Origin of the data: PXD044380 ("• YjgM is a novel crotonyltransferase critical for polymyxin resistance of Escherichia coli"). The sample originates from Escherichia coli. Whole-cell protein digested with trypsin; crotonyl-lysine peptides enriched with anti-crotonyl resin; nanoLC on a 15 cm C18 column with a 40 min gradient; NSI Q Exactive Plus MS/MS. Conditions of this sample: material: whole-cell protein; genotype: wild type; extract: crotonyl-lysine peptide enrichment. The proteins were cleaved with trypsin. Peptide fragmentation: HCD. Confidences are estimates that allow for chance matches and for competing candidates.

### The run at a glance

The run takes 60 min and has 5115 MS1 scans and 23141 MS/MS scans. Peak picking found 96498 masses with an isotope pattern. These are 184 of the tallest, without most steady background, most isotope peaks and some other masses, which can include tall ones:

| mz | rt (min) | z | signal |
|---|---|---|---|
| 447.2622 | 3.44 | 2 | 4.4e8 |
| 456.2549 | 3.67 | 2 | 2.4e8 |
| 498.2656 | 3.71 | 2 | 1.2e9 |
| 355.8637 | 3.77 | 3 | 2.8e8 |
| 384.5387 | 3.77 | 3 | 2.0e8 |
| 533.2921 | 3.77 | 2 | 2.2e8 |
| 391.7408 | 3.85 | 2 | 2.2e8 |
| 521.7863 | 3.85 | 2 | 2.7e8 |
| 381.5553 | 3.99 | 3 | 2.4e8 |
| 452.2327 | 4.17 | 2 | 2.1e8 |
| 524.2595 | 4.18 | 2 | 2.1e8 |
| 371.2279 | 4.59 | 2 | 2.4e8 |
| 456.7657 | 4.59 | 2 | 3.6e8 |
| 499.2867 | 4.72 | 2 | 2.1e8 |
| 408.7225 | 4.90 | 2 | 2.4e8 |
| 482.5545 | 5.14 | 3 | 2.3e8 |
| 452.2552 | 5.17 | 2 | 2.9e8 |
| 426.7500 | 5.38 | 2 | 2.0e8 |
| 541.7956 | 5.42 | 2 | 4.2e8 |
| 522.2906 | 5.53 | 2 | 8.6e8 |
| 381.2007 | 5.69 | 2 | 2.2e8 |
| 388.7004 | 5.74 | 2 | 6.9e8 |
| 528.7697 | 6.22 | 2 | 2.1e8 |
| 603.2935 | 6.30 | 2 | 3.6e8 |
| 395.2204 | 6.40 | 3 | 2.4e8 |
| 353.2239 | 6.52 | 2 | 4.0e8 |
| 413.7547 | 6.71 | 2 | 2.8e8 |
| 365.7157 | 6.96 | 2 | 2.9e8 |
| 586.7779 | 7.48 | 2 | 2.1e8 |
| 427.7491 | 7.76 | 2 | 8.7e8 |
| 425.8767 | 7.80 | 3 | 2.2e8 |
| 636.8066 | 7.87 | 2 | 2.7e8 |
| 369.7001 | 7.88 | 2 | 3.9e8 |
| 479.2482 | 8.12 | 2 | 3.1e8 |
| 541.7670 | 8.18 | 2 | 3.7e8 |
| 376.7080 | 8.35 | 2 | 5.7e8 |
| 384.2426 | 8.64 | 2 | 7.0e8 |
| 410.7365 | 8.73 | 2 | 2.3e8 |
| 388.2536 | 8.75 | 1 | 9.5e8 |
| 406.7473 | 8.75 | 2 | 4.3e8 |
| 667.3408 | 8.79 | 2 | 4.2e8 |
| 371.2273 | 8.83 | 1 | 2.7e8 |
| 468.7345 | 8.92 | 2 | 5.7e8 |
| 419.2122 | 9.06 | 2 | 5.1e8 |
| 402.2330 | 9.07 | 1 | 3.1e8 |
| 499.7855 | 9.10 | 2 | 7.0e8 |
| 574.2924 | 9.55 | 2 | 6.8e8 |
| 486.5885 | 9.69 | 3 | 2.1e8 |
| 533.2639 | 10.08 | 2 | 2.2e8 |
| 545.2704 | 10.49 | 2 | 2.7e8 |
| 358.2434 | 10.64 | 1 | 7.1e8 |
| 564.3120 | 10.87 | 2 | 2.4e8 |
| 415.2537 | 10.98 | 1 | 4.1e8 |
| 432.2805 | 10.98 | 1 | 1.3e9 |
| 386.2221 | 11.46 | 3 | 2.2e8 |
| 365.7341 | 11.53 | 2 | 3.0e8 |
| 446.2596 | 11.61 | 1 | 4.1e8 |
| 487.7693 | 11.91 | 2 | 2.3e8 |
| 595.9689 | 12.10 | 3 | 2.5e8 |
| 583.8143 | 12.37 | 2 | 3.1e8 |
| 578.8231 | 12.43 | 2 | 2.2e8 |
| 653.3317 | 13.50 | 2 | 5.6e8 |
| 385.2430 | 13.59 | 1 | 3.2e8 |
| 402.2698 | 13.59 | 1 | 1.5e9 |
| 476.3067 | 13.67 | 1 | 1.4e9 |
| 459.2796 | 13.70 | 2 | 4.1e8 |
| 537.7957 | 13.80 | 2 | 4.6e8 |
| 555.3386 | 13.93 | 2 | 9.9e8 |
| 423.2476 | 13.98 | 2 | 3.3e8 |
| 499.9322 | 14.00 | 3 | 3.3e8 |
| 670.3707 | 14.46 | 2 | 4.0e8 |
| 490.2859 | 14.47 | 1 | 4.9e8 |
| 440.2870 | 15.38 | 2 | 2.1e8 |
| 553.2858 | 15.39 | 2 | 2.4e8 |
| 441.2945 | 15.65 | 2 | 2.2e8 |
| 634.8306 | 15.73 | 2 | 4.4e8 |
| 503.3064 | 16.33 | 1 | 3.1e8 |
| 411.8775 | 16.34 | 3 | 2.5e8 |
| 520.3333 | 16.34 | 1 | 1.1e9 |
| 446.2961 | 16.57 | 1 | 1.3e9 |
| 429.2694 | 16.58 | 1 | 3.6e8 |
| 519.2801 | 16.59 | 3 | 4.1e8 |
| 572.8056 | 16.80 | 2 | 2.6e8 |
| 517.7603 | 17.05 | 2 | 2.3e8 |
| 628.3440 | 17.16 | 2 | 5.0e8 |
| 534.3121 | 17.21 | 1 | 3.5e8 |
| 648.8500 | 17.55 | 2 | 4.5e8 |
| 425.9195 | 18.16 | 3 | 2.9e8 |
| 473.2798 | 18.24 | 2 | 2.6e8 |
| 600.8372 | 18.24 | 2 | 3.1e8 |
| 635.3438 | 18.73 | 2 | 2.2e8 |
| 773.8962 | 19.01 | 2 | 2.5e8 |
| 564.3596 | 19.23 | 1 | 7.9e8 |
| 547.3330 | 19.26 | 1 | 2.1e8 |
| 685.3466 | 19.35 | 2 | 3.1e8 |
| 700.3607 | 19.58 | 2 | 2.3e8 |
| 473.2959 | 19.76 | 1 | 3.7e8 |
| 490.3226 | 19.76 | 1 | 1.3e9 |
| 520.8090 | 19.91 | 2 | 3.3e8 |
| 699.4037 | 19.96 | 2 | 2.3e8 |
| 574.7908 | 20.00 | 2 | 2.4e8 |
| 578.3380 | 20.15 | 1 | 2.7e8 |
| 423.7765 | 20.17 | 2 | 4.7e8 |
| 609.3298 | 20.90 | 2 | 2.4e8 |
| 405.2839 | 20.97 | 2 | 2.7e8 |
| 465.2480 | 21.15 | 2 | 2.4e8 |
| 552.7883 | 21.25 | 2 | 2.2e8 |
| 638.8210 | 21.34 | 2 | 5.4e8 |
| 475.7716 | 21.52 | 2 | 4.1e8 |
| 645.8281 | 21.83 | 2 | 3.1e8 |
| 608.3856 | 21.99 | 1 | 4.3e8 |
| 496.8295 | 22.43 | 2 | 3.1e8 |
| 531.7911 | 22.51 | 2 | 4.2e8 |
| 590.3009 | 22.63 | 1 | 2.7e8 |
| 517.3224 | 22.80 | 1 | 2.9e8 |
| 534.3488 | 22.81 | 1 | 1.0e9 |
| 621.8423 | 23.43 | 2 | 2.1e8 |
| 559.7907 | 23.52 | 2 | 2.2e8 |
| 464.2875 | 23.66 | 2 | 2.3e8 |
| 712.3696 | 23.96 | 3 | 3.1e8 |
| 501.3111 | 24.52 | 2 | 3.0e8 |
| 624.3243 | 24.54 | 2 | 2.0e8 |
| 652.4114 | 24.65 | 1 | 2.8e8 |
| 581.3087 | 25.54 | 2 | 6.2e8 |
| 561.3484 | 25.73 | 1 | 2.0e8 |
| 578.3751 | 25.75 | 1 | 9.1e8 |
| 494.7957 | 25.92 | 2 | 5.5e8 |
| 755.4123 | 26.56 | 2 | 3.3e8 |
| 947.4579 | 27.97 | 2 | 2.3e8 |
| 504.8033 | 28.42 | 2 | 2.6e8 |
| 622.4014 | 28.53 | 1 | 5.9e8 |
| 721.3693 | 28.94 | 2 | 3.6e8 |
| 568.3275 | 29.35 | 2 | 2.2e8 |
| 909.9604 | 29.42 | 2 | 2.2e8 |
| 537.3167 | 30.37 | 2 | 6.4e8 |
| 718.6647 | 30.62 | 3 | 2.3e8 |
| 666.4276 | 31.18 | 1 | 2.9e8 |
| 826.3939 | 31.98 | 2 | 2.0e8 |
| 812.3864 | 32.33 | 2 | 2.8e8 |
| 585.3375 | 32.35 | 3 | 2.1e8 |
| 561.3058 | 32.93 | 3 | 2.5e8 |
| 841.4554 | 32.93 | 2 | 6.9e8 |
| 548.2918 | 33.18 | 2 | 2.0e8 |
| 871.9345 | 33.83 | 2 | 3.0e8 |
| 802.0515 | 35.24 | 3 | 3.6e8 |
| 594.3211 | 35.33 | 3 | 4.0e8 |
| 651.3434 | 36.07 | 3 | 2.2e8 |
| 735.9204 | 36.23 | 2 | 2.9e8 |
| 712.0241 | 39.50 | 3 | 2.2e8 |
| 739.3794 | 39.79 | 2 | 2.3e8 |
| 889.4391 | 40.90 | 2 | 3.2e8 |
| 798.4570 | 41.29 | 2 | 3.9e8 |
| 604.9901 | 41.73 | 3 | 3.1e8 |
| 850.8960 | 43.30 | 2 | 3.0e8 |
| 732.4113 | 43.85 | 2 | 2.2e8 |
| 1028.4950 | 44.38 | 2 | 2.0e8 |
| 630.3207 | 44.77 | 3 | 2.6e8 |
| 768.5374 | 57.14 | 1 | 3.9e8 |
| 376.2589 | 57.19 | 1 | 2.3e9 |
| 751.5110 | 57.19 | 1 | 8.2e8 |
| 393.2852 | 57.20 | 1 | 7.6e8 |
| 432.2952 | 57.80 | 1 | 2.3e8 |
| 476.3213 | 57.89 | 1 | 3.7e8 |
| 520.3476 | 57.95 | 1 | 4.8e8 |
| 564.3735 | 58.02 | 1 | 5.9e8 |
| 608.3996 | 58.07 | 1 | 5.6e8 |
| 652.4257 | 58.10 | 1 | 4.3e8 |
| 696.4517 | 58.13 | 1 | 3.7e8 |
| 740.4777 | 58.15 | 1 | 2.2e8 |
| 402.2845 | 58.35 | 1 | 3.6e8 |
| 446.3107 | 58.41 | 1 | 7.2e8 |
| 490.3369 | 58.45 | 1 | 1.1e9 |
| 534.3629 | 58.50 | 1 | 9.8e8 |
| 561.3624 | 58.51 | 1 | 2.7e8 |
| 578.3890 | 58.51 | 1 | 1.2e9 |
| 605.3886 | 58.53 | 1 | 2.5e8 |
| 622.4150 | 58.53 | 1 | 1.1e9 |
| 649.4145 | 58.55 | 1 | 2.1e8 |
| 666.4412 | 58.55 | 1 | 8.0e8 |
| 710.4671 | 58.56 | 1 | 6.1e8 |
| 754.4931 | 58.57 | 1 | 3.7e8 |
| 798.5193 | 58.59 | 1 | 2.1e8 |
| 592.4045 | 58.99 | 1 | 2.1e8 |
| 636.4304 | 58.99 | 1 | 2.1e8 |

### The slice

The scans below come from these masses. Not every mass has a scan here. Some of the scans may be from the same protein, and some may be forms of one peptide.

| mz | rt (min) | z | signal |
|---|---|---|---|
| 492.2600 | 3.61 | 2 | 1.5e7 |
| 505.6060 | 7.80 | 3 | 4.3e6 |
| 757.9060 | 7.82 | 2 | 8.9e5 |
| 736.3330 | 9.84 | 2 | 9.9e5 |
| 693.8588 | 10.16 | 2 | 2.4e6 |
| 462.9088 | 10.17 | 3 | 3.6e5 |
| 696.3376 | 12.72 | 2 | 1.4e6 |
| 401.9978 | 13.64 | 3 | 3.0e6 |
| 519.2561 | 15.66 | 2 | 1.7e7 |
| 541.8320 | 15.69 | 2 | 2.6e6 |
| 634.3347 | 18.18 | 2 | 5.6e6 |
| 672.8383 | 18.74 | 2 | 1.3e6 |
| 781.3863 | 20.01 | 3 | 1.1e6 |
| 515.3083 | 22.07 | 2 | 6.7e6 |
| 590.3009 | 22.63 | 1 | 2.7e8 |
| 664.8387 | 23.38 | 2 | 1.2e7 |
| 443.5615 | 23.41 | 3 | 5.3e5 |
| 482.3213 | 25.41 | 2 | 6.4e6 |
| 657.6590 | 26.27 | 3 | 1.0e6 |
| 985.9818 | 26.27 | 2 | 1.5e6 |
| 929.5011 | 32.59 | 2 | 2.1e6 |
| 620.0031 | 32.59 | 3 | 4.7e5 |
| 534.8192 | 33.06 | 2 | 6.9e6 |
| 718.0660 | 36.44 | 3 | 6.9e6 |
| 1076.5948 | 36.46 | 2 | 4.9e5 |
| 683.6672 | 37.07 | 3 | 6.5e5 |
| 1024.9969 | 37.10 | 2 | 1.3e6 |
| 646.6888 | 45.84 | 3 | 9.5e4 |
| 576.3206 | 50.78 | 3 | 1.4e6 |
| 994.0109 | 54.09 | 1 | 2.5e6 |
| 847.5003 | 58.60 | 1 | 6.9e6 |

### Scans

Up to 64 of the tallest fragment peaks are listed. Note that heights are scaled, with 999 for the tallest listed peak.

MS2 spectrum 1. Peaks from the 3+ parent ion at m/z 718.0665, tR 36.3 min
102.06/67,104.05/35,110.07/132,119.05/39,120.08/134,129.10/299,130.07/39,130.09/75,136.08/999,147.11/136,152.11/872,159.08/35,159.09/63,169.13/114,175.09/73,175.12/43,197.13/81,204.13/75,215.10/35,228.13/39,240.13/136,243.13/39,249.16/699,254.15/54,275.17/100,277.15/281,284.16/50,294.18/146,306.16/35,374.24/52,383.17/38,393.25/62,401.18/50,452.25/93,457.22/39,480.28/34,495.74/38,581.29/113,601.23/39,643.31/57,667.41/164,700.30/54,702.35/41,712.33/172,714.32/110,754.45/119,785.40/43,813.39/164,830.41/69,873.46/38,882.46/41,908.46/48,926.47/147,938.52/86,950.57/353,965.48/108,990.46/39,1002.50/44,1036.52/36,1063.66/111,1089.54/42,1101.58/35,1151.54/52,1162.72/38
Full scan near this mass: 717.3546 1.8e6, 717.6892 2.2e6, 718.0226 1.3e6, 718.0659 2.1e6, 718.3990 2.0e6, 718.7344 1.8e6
Possible peptides:
- YLLDQGYHVIPVSPK[Crotonyl]VAGK [99%]
From: Uncharacterized protein YccU (yccU, P75874)
Matched peaks:
110.07: imm(H)
129.10: y1-18
130.09: y1-17
136.08: imm(Y)
147.11: y1
169.13: internal PV-28
197.13: internal PV
204.13: y2
228.13: internal VAG
249.16: a2
275.17: y3
277.15: b2
284.16: internal PVS
294.18: internal PK[Crotonyl]
374.24: y4
393.25: internal PK[Crotonyl]V
457.22: internal GYHV
480.28: internal VSPK[Crotonyl]
495.74: b8^2
667.41: y6
754.45: y7
873.46: y16-17^2
938.52: y17^2
950.57: y9
1063.66: y10
1089.54: b9
1162.72: y11

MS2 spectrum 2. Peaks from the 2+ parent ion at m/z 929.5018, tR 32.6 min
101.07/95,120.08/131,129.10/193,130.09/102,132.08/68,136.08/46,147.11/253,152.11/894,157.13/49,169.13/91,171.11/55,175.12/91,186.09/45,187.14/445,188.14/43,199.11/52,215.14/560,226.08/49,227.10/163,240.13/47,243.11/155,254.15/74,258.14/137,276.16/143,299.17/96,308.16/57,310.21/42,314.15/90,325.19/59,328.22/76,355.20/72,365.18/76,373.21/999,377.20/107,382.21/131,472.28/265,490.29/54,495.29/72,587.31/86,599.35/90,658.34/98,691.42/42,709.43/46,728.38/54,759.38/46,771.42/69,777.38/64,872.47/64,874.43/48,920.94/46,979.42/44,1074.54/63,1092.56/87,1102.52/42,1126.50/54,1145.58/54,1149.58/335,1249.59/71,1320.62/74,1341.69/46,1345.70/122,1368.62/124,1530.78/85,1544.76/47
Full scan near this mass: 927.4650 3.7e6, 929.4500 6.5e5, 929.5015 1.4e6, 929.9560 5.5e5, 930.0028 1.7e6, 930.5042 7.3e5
Possible peptides:
- TLLGQK[Crotonyl]GYGTLADVPEK [99%]
From: Uncharacterized protein YccU (yccU, P75874)
Matched peaks:
101.07: imm(Q)
129.10: y1-18
130.09: y1-17
136.08: imm(Y)
147.11: y1
171.11: internal LG
186.09: internal GQ
187.14: a2
199.11: internal PE-28
215.14: b2
227.10: internal PE
254.15: internal K[Crotonyl]G
258.14: y2-18
276.16: y2
299.17: internal LGQ
310.21: b3-18
325.19: internal QK[Crotonyl]
328.22: b3
355.20: y3-18
373.21: y3
382.21: internal GQK[Crotonyl]
472.28: y4
495.29: b5-18
587.31: y5
658.34: y6
691.42: b6-18
709.43: b6
728.38: y13-18^2
771.42: y7
872.47: y8
1074.54: y10-18
1092.56: y10
1149.58: y11
1345.70: y12
1530.78: y14

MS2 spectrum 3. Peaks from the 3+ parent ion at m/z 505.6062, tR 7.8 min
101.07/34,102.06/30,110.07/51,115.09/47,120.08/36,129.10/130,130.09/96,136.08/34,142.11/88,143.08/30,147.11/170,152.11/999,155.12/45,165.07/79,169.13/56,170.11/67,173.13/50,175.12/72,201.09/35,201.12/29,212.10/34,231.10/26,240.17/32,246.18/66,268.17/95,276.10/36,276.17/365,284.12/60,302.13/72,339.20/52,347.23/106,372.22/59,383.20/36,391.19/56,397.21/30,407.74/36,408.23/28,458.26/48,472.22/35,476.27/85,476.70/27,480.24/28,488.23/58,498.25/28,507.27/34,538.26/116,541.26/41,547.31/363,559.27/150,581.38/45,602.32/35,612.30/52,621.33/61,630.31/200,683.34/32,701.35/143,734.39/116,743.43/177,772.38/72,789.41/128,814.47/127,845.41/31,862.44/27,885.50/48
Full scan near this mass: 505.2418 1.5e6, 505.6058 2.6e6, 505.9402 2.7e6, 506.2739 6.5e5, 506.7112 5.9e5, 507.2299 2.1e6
Possible peptides:
- KTEEAAAAK[Crotonyl]AETVK [99%]
From: ATP-binding protein Uup (uup, P43672)
Matched peaks:
102.06: imm(E)
129.10: y1-18
130.09: y1-17
147.11: y1
246.18: y2
284.12: internal AET-18
302.13: internal AET
339.20: internal AAK[Crotonyl]
347.23: y3
372.22: y6^2
397.21: internal K[Crotonyl]AE
407.74: y7^2
458.26: y4-18
476.27: y4
488.23: b4
498.25: internal K[Crotonyl]AET
541.26: b5-18
547.31: y5
559.27: b5
602.32: a6
612.30: b6-18
630.31: b6
683.34: b7-18
701.35: b7
743.43: y6
772.38: b8
814.47: y7
885.50: y8

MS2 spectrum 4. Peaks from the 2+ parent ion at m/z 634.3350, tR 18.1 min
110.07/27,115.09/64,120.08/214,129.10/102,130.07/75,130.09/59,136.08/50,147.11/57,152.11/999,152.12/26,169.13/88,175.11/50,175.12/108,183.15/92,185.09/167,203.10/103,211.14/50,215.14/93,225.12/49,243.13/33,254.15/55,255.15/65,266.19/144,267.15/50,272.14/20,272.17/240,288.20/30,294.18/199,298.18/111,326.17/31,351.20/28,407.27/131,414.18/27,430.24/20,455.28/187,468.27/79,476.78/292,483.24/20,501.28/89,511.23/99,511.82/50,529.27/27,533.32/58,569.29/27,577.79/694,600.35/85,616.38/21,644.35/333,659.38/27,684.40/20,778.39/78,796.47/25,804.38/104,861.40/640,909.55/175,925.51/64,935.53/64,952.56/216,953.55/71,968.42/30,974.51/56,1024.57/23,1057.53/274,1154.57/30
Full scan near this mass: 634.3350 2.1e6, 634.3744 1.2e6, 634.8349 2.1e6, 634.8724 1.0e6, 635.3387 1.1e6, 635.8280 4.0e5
Possible peptides:
- LPK[Crotonyl]GC[Carbamidomethyl]PFQPR [99%]
From: Oligopeptide transport ATP-binding protein OppD (oppD, P76027)
Matched peaks:
120.08: imm(F)
175.12: y1
183.15: a2
211.14: b2
255.15: y2-17
272.17: y2
351.20: internal PK[Crotonyl]G
407.27: b3
414.18: internal K[Crotonyl]GC[Carbamidomethyl]
511.23: internal PK[Crotonyl]GC[Carbamidomethyl]
529.27: y8^2
577.79: y9^2
644.35: y5
804.38: y6
861.40: y7
1057.53: y8
1154.57: y9

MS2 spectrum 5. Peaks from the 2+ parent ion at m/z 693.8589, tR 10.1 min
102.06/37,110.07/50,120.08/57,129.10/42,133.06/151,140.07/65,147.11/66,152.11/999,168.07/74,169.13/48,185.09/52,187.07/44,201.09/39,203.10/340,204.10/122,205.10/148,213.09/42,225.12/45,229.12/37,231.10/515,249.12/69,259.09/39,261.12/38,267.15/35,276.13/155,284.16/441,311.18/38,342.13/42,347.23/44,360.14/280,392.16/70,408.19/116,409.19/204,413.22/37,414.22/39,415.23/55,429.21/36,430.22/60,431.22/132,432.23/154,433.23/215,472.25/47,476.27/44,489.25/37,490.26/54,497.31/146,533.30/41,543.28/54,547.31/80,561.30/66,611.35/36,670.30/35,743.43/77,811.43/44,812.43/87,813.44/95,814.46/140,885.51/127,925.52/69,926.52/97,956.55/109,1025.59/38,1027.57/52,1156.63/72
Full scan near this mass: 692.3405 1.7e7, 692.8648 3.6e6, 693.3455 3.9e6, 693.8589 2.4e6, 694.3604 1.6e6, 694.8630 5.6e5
Relative to scan 3, this peptide measures about 128.09 Da lighter. Shared peaks include that scan's y1, y3, y4, y5, y6, y7 and y8. Shifted by that mass: scan 3's b4 to 360.14 (b3 here).
Possible peptides:
- TEEAAAAK[Crotonyl]AETVK [99%]
From: ATP-binding protein Uup (uup, P43672)
Matched peaks:
102.06: imm(E)
129.10: y1-18
147.11: y1
203.10: a2
213.09: b2-18
231.10: b2
342.13: b3-18
347.23: y3
360.14: b3
476.27: y4
547.31: y5
743.43: y6
814.46: y7
885.51: y8
956.55: y9
1027.57: y10
1156.63: y11

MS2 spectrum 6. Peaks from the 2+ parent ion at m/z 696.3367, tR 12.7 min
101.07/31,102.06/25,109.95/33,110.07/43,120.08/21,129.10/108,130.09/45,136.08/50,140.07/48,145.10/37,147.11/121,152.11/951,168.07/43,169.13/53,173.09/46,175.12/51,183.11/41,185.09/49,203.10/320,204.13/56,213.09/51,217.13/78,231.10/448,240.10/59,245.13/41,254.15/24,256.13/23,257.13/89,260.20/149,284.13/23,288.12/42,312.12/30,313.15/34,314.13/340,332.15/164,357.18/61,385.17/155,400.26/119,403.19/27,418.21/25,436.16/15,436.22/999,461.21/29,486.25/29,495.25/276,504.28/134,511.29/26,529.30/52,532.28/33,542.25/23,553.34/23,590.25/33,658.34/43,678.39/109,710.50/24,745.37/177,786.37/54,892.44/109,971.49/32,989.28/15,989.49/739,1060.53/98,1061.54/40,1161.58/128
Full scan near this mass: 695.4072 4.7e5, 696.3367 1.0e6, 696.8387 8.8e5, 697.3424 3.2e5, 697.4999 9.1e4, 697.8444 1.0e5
Possible peptides:
- TETAPFSEEK[Crotonyl]GK [99%]
From: Flagellar hook-associated protein 3 (flgL, P29744)
Matched peaks:
102.06: imm(E)
120.08: imm(F)
129.10: y1-18
130.09: y1-17
145.10: internal TA-28
147.11: y1
173.09: internal TA
203.10: a2
204.13: y2
213.09: b2-18
217.13: internal PF-28
231.10: b2
245.13: internal PF
254.15: internal K[Crotonyl]G
314.13: b3-18
332.15: b3
385.17: b4-18
400.26: y3
403.19: b4
486.25: y8-18^2
495.25: y8^2
511.29: y4-18
529.30: y4
542.25: internal SEEK[Crotonyl]
658.34: y5
745.37: y6
786.37: internal PFSEEK[Crotonyl]
892.44: y7
971.49: y8-18
989.49: y8
1060.53: y9
1161.58: y10

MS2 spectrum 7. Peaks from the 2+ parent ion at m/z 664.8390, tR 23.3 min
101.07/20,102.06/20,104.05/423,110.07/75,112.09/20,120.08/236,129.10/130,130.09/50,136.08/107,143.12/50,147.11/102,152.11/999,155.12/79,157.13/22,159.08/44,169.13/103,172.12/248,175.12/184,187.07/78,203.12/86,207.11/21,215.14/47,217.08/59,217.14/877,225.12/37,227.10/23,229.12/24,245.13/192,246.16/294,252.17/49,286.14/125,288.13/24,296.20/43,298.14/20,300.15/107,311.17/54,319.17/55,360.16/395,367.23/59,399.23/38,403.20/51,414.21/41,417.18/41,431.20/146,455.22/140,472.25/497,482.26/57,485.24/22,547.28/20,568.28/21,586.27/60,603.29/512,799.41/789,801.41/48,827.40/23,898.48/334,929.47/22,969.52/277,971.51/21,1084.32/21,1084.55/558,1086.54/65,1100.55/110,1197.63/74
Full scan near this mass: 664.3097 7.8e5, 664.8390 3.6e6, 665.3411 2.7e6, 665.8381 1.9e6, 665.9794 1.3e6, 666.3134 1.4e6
Possible peptides:
- MLDAVK[Crotonyl]MPEAR [99%]
From: Oligopeptide transport ATP-binding protein OppD (oppD, P76027)
Matched peaks:
102.06: imm(E)
104.05: imm(M)
112.09: imm(R-17)
159.08: internal DA-28
175.12: y1
187.07: internal DA
217.14: a2
227.10: internal PE
229.12: internal LD
245.13: b2
246.16: y2
286.14: internal DAV
296.20: internal VK[Crotonyl]
298.14: internal PEA
300.15: internal LDA
360.16: b3
367.23: internal AVK[Crotonyl]
399.23: internal LDAV
403.20: a4
431.20: b4
455.22: y4-17
472.25: y4
482.26: internal DAVK[Crotonyl]
603.29: y5
799.41: y6
898.48: y7
969.52: y8
1084.55: y9
1197.63: y10

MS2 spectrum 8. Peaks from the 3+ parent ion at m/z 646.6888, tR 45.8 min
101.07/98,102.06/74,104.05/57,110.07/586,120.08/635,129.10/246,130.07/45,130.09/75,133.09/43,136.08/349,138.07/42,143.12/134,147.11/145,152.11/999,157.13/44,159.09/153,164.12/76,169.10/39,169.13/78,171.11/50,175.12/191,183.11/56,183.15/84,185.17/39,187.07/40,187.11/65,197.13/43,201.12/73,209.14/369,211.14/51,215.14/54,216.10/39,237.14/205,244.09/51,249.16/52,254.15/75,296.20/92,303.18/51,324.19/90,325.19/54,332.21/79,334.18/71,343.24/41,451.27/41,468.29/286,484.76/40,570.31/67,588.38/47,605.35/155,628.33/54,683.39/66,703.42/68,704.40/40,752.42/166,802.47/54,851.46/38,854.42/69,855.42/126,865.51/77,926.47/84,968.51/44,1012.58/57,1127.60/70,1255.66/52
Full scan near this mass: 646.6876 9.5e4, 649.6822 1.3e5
Possible peptides:
- HVLGYLQDFLFHPK[Crotonyl]R [90%]
From: ATP-binding protein Uup (uup, P43672)
Matched peaks:
101.07: imm(Q)
110.07: imm(H)
120.08: imm(F)
136.08: imm(Y)
143.12: internal LG-28
171.11: internal LG
175.12: y1
209.14: a2
216.10: internal QD-28
237.14: b2
244.09: internal QD
303.18: y4^2
332.21: b3-18
334.18: internal LGY
451.27: y3-17
468.29: y3
570.31: b5
605.35: y4
628.33: y9^2
683.39: b6
752.42: y5
851.46: y13^2
865.51: y6
926.47: b8
1012.58: y7
1127.60: y8
1255.66: y9

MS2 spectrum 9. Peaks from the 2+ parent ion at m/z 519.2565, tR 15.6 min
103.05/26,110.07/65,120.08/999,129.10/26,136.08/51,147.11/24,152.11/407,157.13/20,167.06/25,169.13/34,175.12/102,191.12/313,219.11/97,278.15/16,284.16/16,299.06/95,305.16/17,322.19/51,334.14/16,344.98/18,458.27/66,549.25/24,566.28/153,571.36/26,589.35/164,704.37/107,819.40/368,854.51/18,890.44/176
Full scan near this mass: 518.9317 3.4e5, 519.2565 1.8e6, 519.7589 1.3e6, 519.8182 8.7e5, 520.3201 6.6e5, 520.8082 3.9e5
Possible peptides:
- FADDAK[Crotonyl]FR [99%]
From: Maltodextrin phosphorylase (malP, P00490)
Matched peaks:
120.08: imm(F)
175.12: y1
191.12: a2
219.11: b2
305.16: y2-17
322.19: y2
334.14: b3
589.35: y4
704.37: y5
819.40: y6
890.44: y7

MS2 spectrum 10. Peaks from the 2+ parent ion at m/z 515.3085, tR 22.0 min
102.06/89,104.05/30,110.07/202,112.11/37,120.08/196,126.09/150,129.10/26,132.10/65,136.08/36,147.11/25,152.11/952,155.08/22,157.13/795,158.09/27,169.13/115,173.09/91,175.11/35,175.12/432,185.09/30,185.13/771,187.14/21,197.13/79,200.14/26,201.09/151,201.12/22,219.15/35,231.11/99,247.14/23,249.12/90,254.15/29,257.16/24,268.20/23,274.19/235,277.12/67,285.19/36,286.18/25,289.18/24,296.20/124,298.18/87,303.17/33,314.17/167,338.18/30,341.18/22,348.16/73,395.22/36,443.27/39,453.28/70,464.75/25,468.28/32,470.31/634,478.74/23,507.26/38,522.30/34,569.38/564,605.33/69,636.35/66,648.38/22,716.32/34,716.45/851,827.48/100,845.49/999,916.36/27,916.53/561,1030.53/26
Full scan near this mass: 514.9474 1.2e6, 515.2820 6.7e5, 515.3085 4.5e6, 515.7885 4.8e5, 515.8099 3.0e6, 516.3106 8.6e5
Possible peptides:
- LAEFVK[Crotonyl]VR [99%]
From: Maltodextrin phosphorylase (malP, P00490)
Matched peaks:
102.06: imm(E)
120.08: imm(F)
157.13: a2
158.09: y1-17
173.09: internal AE-28
175.12: y1
185.13: b2
201.09: internal AE
219.15: internal FV-28
247.14: internal FV
249.12: internal EF-28
257.16: y2-17
268.20: internal VK[Crotonyl]-28
274.19: y2
277.12: internal EF
285.19: y4^2
286.18: a3
296.20: internal VK[Crotonyl]
314.17: b3
348.16: internal AEF
443.27: internal FVK[Crotonyl]
453.28: y3-17
470.31: y3
569.38: y4
716.45: y5
827.48: y6-18
845.49: y6
916.53: y7

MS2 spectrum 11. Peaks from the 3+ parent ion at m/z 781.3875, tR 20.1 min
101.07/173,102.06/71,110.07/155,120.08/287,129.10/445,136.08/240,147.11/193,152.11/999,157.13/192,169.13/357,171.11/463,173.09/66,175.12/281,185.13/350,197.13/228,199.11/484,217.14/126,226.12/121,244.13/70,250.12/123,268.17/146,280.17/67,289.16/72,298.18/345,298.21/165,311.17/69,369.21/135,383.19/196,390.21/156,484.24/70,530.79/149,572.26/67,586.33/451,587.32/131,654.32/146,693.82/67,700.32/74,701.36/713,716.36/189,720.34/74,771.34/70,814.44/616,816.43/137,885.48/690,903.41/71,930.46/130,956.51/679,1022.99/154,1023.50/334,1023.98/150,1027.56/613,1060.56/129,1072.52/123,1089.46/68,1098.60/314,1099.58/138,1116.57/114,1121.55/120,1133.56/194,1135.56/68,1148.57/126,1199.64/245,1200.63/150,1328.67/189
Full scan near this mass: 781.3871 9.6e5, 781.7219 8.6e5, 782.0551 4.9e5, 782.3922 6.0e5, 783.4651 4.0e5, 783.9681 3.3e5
Possible peptides:
- TPVADSEADKETAAAALDK[Crotonyl]TNR [99%]
From: Flagellar hook-associated protein 3 (flgL, P29744)
Matched peaks:
102.06: imm(E)
157.13: internal AL-28
169.13: internal PV-28
171.11: a2
173.09: internal TA
175.12: y1
185.13: internal AL
197.13: internal PV
199.11: b2
244.13: internal DK
268.17: internal PVA
280.17: b3-18
289.16: y2
298.18: b3
369.21: b4
383.19: internal PVAD
390.21: y3
484.24: b5
572.26: b11^2
586.33: y4
693.82: b14^2
700.32: b7
701.36: y5
720.34: b15-18^2
771.34: b8
814.44: y6
885.48: y7
956.51: y8
1022.99: y19^2
1023.50: y19^2 M+1
1027.56: y9
1072.52: y20^2
1098.60: y10
1199.64: y11
1328.67: y12

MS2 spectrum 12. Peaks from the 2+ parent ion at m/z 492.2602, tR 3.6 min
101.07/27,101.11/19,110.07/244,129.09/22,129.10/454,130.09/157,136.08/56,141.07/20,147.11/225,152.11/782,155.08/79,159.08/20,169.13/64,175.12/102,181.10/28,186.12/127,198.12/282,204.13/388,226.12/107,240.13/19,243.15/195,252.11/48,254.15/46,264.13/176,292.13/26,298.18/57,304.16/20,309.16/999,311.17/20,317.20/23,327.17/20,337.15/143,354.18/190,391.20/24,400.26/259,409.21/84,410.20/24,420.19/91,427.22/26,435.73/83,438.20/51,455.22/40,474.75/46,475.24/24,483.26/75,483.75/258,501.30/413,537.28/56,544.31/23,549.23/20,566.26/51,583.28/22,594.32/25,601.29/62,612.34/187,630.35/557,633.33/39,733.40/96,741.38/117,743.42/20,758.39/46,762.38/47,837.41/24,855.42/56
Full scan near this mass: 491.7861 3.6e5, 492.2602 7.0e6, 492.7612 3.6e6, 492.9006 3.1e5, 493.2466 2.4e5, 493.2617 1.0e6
Possible peptides:
- KNEEPAAPK [50%]
- other [50%]
From: a variant or close relative of ATP-binding protein Uup (uup, P43672), if the peptide is right
Matched peaks:
101.11: a1
129.10: y1-18
130.09: y1-17
147.11: y1
226.12: b2-17
240.13: internal PAA
243.15: b2
298.18: y3-17
354.18: b3-18
410.20: b8-18^2
483.26: precursor-18^2
483.75: precursor-17^2
594.32: y6-18
612.34: y6
741.38: y7
837.41: b8
855.42: y8

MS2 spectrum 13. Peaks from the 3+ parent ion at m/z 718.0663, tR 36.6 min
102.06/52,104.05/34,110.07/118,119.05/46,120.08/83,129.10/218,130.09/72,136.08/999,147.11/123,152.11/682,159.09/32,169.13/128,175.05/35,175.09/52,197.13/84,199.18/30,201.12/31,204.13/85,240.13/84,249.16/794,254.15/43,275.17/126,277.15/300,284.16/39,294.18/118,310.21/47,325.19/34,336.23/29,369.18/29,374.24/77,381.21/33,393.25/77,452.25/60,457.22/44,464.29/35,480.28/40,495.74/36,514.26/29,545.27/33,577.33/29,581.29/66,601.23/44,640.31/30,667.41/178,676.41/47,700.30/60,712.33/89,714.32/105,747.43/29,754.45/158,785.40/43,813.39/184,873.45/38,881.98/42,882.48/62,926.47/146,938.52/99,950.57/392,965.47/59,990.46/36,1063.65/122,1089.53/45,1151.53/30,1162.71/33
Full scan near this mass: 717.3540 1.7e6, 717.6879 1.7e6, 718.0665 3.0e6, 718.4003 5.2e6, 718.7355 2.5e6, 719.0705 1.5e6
Same precursor as scan 1 and at about the same time. Recurring here: that scan's y3, y4, y6, y7, y9, y10, y11 and y17^2.
Possible peptides:
- YLLDQGYHVIPVSPK[Crotonyl]VAGK [99%]
From: Uncharacterized protein YccU (yccU, P75874)
Matched peaks:
110.07: imm(H)
129.10: y1-18
130.09: y1-17
136.08: imm(Y)
147.11: y1
169.13: internal PV-28
197.13: internal PV
204.13: y2
249.16: a2
275.17: y3
277.15: b2
284.16: internal PVS
294.18: internal PK[Crotonyl]
310.21: internal VIP
374.24: y4
381.21: internal SPK[Crotonyl]
393.25: internal PK[Crotonyl]V
457.22: internal GYHV
464.29: internal PK[Crotonyl]VA
480.28: internal VSPK[Crotonyl]
495.74: b8^2
545.27: b9^2
577.33: internal PVSPK[Crotonyl]
667.41: y6
676.41: internal PVSPK[Crotonyl]V
754.45: y7
881.98: y16^2
882.48: y16^2 M+1
938.52: y17^2
950.57: y9
990.46: b8
1063.65: y10
1162.71: y11

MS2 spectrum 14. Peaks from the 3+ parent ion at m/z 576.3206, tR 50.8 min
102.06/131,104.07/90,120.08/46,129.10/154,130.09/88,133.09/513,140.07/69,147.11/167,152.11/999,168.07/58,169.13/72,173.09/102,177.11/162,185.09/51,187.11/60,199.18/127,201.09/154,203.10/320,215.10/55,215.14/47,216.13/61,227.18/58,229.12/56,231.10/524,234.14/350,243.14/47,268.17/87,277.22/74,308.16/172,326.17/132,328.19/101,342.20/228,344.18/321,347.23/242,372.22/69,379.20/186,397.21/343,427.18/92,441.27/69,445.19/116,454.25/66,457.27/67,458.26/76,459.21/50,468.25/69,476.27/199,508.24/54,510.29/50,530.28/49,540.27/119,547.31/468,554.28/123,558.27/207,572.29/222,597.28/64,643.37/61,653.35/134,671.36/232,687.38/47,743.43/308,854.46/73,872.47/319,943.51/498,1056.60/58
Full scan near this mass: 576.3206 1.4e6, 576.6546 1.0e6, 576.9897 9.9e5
Possible peptides: no confident match

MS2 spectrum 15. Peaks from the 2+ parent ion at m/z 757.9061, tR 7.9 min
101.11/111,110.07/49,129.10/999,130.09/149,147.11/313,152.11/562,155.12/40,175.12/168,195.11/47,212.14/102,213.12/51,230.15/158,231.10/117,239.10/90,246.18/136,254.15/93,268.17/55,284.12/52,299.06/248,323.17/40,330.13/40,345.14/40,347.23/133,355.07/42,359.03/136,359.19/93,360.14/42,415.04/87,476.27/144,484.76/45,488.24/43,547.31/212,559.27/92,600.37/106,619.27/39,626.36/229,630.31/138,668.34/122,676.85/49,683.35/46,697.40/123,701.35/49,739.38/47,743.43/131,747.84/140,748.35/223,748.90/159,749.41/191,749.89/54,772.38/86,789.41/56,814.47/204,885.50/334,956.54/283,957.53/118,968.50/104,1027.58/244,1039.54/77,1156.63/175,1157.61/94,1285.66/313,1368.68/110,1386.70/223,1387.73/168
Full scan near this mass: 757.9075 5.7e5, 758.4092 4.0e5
Same neutral mass as scan 3, in a different charge state and at about the same time. Recurring here: scan 3's y1, y2, y3, y4, y5, y6, y7 and y8.
Possible peptides:
- KTEEAAAAK[Crotonyl]AETVK [99%]
From: ATP-binding protein Uup (uup, P43672)
Matched peaks:
101.11: a1
129.10: y1-18
130.09: y1-17
147.11: y1
212.14: b2-18
213.12: b2-17
230.15: b2
231.10: internal TE
246.18: y2
268.17: internal AK[Crotonyl]
330.13: internal EEA
347.23: y3
359.19: b3
360.14: internal TEE
476.27: y4
484.76: b9^2
488.24: b4
547.31: y5
559.27: b5
630.31: b6
701.35: b7
743.43: y6
748.90: precursor-18^2
749.41: precursor-18^2 M+1
772.38: b8
814.47: y7
885.50: y8
956.54: y9
968.50: b9
1027.58: y10
1039.54: b10
1156.63: y11
1285.66: y12
1368.68: b13
1386.70: y13

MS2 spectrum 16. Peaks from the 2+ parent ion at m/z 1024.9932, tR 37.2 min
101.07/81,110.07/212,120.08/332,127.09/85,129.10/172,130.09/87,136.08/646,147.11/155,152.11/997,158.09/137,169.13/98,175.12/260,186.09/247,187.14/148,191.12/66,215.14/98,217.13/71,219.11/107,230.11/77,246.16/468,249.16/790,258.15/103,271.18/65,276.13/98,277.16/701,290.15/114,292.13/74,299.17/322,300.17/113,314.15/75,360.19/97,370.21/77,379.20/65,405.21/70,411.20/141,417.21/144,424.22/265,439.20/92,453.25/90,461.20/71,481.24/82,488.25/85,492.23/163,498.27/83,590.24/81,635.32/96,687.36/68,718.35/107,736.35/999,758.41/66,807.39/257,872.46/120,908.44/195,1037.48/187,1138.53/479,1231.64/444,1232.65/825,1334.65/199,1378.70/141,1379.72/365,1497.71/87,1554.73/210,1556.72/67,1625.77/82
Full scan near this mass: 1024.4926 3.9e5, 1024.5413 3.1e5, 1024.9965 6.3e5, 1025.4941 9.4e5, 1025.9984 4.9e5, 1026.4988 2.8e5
Possible peptides:
- YIFAGYK[Crotonyl]TETAPFSEEK [99%]
From: Flagellar hook-associated protein 3 (flgL, P29744)
Matched peaks:
120.08: imm(F)
129.10: y1-18
130.09: y1-17
136.08: imm(Y)
147.11: y1
191.12: internal FA-28
219.11: internal FA
249.16: a2
258.15: y2-18
277.16: b2
292.13: internal AGY
360.19: internal YK[Crotonyl]
417.21: internal GYK[Crotonyl]
424.22: b3
439.20: internal FAGY
488.25: internal AGYK[Crotonyl]
492.23: y4
718.35: y6-18
736.35: y6
807.39: y7
908.44: y8
1037.48: y9
1138.53: y10
1334.65: y11
1497.71: y12
1554.73: y13
1625.77: y14

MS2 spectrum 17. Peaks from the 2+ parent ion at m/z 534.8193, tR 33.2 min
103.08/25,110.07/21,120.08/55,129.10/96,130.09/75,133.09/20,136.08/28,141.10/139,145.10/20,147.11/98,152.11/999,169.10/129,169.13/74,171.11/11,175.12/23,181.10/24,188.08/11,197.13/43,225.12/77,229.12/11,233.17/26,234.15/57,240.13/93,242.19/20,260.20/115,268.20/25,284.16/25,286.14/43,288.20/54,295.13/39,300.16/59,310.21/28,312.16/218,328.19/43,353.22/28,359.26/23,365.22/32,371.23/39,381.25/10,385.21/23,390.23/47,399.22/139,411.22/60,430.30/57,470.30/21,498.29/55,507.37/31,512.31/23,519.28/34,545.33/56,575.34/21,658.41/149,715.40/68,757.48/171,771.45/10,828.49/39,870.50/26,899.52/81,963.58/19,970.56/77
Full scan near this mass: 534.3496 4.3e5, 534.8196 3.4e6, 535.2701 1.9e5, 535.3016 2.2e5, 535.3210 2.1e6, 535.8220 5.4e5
Possible peptides:
- DK[Crotonyl]VLDAVLK [99%]
From: Maltodextrin phosphorylase (malP, P00490)
Matched peaks:
129.10: y1-18
130.09: y1-17
147.11: y1
242.19: y2-18
260.20: y2
284.16: a2
286.14: internal DAV
295.13: b2-17
300.16: internal LDA
312.16: b2
328.19: internal VLD
359.26: y3
399.22: internal VLDA
411.22: b3
430.30: y4
545.33: y5
658.41: y6
757.48: y7

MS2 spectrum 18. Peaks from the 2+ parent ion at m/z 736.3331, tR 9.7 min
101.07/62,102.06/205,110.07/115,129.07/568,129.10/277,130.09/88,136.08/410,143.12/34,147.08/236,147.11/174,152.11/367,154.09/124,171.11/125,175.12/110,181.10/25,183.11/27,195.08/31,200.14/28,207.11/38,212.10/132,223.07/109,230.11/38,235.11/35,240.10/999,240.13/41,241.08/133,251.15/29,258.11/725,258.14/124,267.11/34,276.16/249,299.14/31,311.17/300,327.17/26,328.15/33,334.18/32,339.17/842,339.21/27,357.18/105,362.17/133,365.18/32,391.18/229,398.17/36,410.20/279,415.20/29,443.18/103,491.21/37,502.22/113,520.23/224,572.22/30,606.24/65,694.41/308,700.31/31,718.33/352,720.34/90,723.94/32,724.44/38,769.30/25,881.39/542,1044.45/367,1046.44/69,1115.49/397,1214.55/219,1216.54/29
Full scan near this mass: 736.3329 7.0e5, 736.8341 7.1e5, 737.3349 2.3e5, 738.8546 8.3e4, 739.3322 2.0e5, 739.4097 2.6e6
Possible peptides: no reliable match

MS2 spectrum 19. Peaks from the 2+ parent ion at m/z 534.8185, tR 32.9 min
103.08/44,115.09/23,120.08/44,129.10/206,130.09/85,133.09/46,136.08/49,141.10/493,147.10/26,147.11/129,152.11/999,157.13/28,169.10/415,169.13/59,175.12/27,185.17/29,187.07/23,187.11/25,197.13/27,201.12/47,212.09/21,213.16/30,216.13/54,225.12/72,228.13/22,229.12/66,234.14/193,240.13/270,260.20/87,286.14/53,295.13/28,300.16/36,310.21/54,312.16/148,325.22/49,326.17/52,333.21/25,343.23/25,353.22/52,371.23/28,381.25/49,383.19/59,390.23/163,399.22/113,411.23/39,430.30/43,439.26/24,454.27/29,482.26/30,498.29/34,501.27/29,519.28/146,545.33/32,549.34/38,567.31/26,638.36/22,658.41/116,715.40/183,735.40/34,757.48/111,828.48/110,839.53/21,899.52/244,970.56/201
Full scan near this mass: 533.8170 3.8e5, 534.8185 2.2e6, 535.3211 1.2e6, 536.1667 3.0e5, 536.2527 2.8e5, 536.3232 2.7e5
Same precursor as scan 17 and at about the same time. Shared peaks include that scan's b2, b3, y1, y2, y4, y5, y6 and y7.
Possible peptides:
- DK[Crotonyl]VLDAVLK [90%]
From: Maltodextrin phosphorylase (malP, P00490)
Matched peaks:
129.10: y1-18
130.09: y1-17
147.11: y1
260.20: y2
295.13: b2-17
312.16: b2
411.23: b3
430.30: y4
545.33: y5
658.41: y6
757.48: y7

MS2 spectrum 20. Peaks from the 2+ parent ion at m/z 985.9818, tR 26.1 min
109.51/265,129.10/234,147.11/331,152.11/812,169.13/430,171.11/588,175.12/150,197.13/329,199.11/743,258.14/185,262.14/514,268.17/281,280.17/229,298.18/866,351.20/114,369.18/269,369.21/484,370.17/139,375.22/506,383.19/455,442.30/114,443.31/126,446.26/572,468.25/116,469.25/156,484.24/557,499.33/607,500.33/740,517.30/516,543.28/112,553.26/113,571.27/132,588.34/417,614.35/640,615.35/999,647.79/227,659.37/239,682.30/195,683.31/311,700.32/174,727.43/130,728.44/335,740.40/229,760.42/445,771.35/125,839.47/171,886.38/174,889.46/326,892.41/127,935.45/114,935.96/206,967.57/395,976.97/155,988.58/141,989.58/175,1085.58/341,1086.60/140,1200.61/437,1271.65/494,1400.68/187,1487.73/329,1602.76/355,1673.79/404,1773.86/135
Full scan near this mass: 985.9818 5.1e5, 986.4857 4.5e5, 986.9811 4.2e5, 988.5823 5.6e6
Compared with scan 11, the neutral mass is about 371.19 Da lighter. Shared peaks include that scan's b2, b3, b4, b5, b7 and b8.
Possible peptides:
- TPVADSEADK[Crotonyl]ETAAAALDK [99%]
From: Flagellar hook-associated protein 3 (flgL, P29744)
Matched peaks:
129.10: y1-18
147.11: y1
169.13: internal PV-28
171.11: a2
197.13: internal PV
199.11: b2
262.14: y2
268.17: internal PVA
280.17: b3-18
298.18: b3
351.20: b4-18
369.21: b4
375.22: y3
383.19: internal ADK[Crotonyl]
446.26: y4
484.24: b5
517.30: y5
543.28: a6
553.26: b6-18
571.27: b6
588.34: y6
647.79: b12-18^2
659.37: y7
682.30: b7-18
683.31: b13-18^2
700.32: b7
760.42: y8
771.35: b8
886.38: b9
889.46: y9
935.45: y18^2
976.97: precursor-18^2
1085.58: y10
1200.61: y11
1271.65: y12
1400.68: y13
1487.73: y14
1602.76: y15
1673.79: y16

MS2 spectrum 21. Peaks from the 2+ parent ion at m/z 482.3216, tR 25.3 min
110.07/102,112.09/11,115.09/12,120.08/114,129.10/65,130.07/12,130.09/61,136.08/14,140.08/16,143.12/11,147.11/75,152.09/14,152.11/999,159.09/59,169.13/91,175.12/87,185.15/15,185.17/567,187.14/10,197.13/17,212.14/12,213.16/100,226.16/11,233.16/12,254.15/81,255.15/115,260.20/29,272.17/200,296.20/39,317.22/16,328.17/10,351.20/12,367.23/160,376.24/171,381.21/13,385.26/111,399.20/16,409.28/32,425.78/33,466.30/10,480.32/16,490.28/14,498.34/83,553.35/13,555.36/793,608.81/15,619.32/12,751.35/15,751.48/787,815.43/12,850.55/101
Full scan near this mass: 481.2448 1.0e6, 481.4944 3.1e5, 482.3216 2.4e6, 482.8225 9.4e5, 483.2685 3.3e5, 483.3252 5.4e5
Possible peptides:
- LVK[Crotonyl]GLLPR [99%]
From: Maltodextrin phosphorylase (malP, P00490)
Matched peaks:
112.09: imm(R-17)
175.12: y1
185.17: a2
213.16: b2
226.16: internal K[Crotonyl]G-28
254.15: internal K[Crotonyl]G
255.15: y2-17
272.17: y2
296.20: internal VK[Crotonyl]
367.23: internal K[Crotonyl]GL
376.24: y6^2
385.26: y3
409.28: b3
425.78: y7^2
466.30: b4
480.32: internal K[Crotonyl]GLL
498.34: y4
555.36: y5
751.48: y6
850.55: y7

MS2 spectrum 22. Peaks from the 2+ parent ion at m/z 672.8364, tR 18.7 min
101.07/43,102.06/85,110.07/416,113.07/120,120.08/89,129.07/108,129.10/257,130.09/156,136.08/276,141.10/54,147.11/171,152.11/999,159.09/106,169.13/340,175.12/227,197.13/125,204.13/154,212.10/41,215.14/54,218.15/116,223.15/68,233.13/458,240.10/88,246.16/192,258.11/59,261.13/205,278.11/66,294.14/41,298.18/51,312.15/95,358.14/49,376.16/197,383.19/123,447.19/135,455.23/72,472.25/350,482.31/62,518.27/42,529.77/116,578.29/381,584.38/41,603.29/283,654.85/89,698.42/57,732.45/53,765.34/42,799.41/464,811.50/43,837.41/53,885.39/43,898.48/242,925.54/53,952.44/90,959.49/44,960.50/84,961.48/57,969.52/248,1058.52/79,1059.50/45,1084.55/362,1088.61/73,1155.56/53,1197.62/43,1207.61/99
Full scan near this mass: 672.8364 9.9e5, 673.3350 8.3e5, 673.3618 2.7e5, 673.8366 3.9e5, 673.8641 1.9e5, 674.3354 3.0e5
Against scan 7, the neutral mass is about 15.99 Da heavier. Recurring here: that scan's y2, y4, y5, y6, y7, y8, y9 and y10. Moved by the same mass: that scan's b2 to 261.13, b3 to 376.16, b4 to 447.19.
Possible peptides:
- M[Oxidation]LDAVK[Crotonyl]MPEAR [99%]
From: Oligopeptide transport ATP-binding protein OppD (oppD, P76027)
Matched peaks:
102.06: imm(E)
175.12: y1
197.13: b2-64
233.13: a2
246.16: y2
261.13: b2
312.15: b3-64
358.14: b3-18
376.16: b3
383.19: b4-64
447.19: b4
455.23: y4-17
472.25: y4
603.29: y5
799.41: y6
898.48: y7
969.52: y8
1084.55: y9
1197.62: y10

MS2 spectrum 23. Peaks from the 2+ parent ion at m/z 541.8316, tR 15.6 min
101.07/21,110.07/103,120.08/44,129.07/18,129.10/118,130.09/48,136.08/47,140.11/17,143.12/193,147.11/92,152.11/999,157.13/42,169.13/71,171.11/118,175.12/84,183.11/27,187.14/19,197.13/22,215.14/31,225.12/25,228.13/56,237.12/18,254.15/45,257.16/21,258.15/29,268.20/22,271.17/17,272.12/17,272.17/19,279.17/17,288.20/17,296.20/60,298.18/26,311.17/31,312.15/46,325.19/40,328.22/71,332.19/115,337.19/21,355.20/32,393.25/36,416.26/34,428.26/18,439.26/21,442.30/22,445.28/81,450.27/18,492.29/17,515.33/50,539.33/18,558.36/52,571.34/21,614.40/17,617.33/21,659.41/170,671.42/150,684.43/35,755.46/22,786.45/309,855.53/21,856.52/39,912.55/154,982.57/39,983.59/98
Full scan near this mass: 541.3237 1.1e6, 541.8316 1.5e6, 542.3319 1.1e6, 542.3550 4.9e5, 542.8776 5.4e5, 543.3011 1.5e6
Possible peptides:
- VAGK[Crotonyl]TLLGQK [99%]
From: Uncharacterized protein YccU (yccU, P75874)
Matched peaks:
101.07: imm(Q)
129.10: y1-18
130.09: y1-17
143.12: a2
147.11: y1
171.11: b2
228.13: b3
254.15: b5-18^2
257.16: y2-18
258.15: y2-17
325.19: internal AGK[Crotonyl]
328.22: internal TLL
332.19: y3
337.19: internal GK[Crotonyl]T-18
355.20: internal GK[Crotonyl]T
428.26: y7^2
445.28: y4
492.29: y9^2
558.36: y5
659.41: y6
855.53: y7
912.55: y8
983.59: y9

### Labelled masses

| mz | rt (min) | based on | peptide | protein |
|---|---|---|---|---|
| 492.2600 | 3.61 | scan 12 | KNEEPAAPK (uncertain) | a variant or close relative of uup, if the peptide is right |
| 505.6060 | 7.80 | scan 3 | KTEEAAAAK[Crotonyl]AETVK | uup |
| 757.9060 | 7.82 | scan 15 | KTEEAAAAK[Crotonyl]AETVK | uup |
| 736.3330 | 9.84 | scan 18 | unassigned | - |
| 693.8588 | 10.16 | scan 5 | TEEAAAAK[Crotonyl]AETVK | uup |
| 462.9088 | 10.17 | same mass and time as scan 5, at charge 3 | TEEAAAAK[Crotonyl]AETVK | uup |
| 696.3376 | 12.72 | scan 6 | TETAPFSEEK[Crotonyl]GK | flgL |
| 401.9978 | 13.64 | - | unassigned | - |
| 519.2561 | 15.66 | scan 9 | FADDAK[Crotonyl]FR | malP |
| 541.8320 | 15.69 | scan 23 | VAGK[Crotonyl]TLLGQK | yccU |
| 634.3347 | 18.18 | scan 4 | LPK[Crotonyl]GC[Carbamidomethyl]PFQPR | oppD |
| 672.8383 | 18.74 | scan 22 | M[Oxidation]LDAVK[Crotonyl]MPEAR | oppD |
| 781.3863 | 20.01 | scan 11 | TPVADSEADKETAAAALDK[Crotonyl]TNR | flgL |
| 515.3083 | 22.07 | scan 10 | LAEFVK[Crotonyl]VR | malP |
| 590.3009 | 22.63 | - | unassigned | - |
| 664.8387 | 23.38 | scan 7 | MLDAVK[Crotonyl]MPEAR | oppD |
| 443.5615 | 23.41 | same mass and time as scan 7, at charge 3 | MLDAVK[Crotonyl]MPEAR | oppD |
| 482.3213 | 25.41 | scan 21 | LVK[Crotonyl]GLLPR | malP |
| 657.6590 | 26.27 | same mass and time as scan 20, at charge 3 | TPVADSEADK[Crotonyl]ETAAAALDK | flgL |
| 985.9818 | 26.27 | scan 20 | TPVADSEADK[Crotonyl]ETAAAALDK | flgL |
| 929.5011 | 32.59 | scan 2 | TLLGQK[Crotonyl]GYGTLADVPEK | yccU |
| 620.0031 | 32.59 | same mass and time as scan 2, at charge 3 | TLLGQK[Crotonyl]GYGTLADVPEK | yccU |
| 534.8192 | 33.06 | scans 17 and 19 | DK[Crotonyl]VLDAVLK | malP |
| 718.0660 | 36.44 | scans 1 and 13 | YLLDQGYHVIPVSPK[Crotonyl]VAGK | yccU |
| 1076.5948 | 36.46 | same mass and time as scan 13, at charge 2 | YLLDQGYHVIPVSPK[Crotonyl]VAGK | yccU |
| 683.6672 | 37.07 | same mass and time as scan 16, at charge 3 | YIFAGYK[Crotonyl]TETAPFSEEK | flgL |
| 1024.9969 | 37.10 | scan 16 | YIFAGYK[Crotonyl]TETAPFSEEK | flgL |
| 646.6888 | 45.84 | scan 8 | HVLGYLQDFLFHPK[Crotonyl]R | uup |
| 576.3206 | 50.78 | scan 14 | unassigned | - |
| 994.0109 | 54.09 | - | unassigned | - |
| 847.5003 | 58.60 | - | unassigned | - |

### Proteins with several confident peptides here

- Scans 1, 2, 13 and 23: 3 peptides of Uncharacterized protein YccU (yccU, P75874). These scans cover residues 35-70 of its 137 residues.
- Scans 3, 5, 8 and 15: 3 peptides of ATP-binding protein Uup (uup, P43672). These scans cover residues 419-433 and 543-556 of its 635 residues. Scan 12 may belong here too.
- Scans 4, 7 and 22: 2 peptides of Oligopeptide transport ATP-binding protein OppD (oppD, P76027). These scans cover residues 149-159 and 295-304 of its 337 residues.
- Scans 6, 11, 16 and 20: 4 peptides of Flagellar hook-associated protein 3 (flgL, P29744). These scans cover residues 134-152 and 213-234 of its 317 residues.
- Scans 9, 10, 17, 19 and 21: 4 peptides of Maltodextrin phosphorylase (malP, P00490). These scans cover residues 360-367, 490-497, 511-518 and 701-709 of its 797 residues.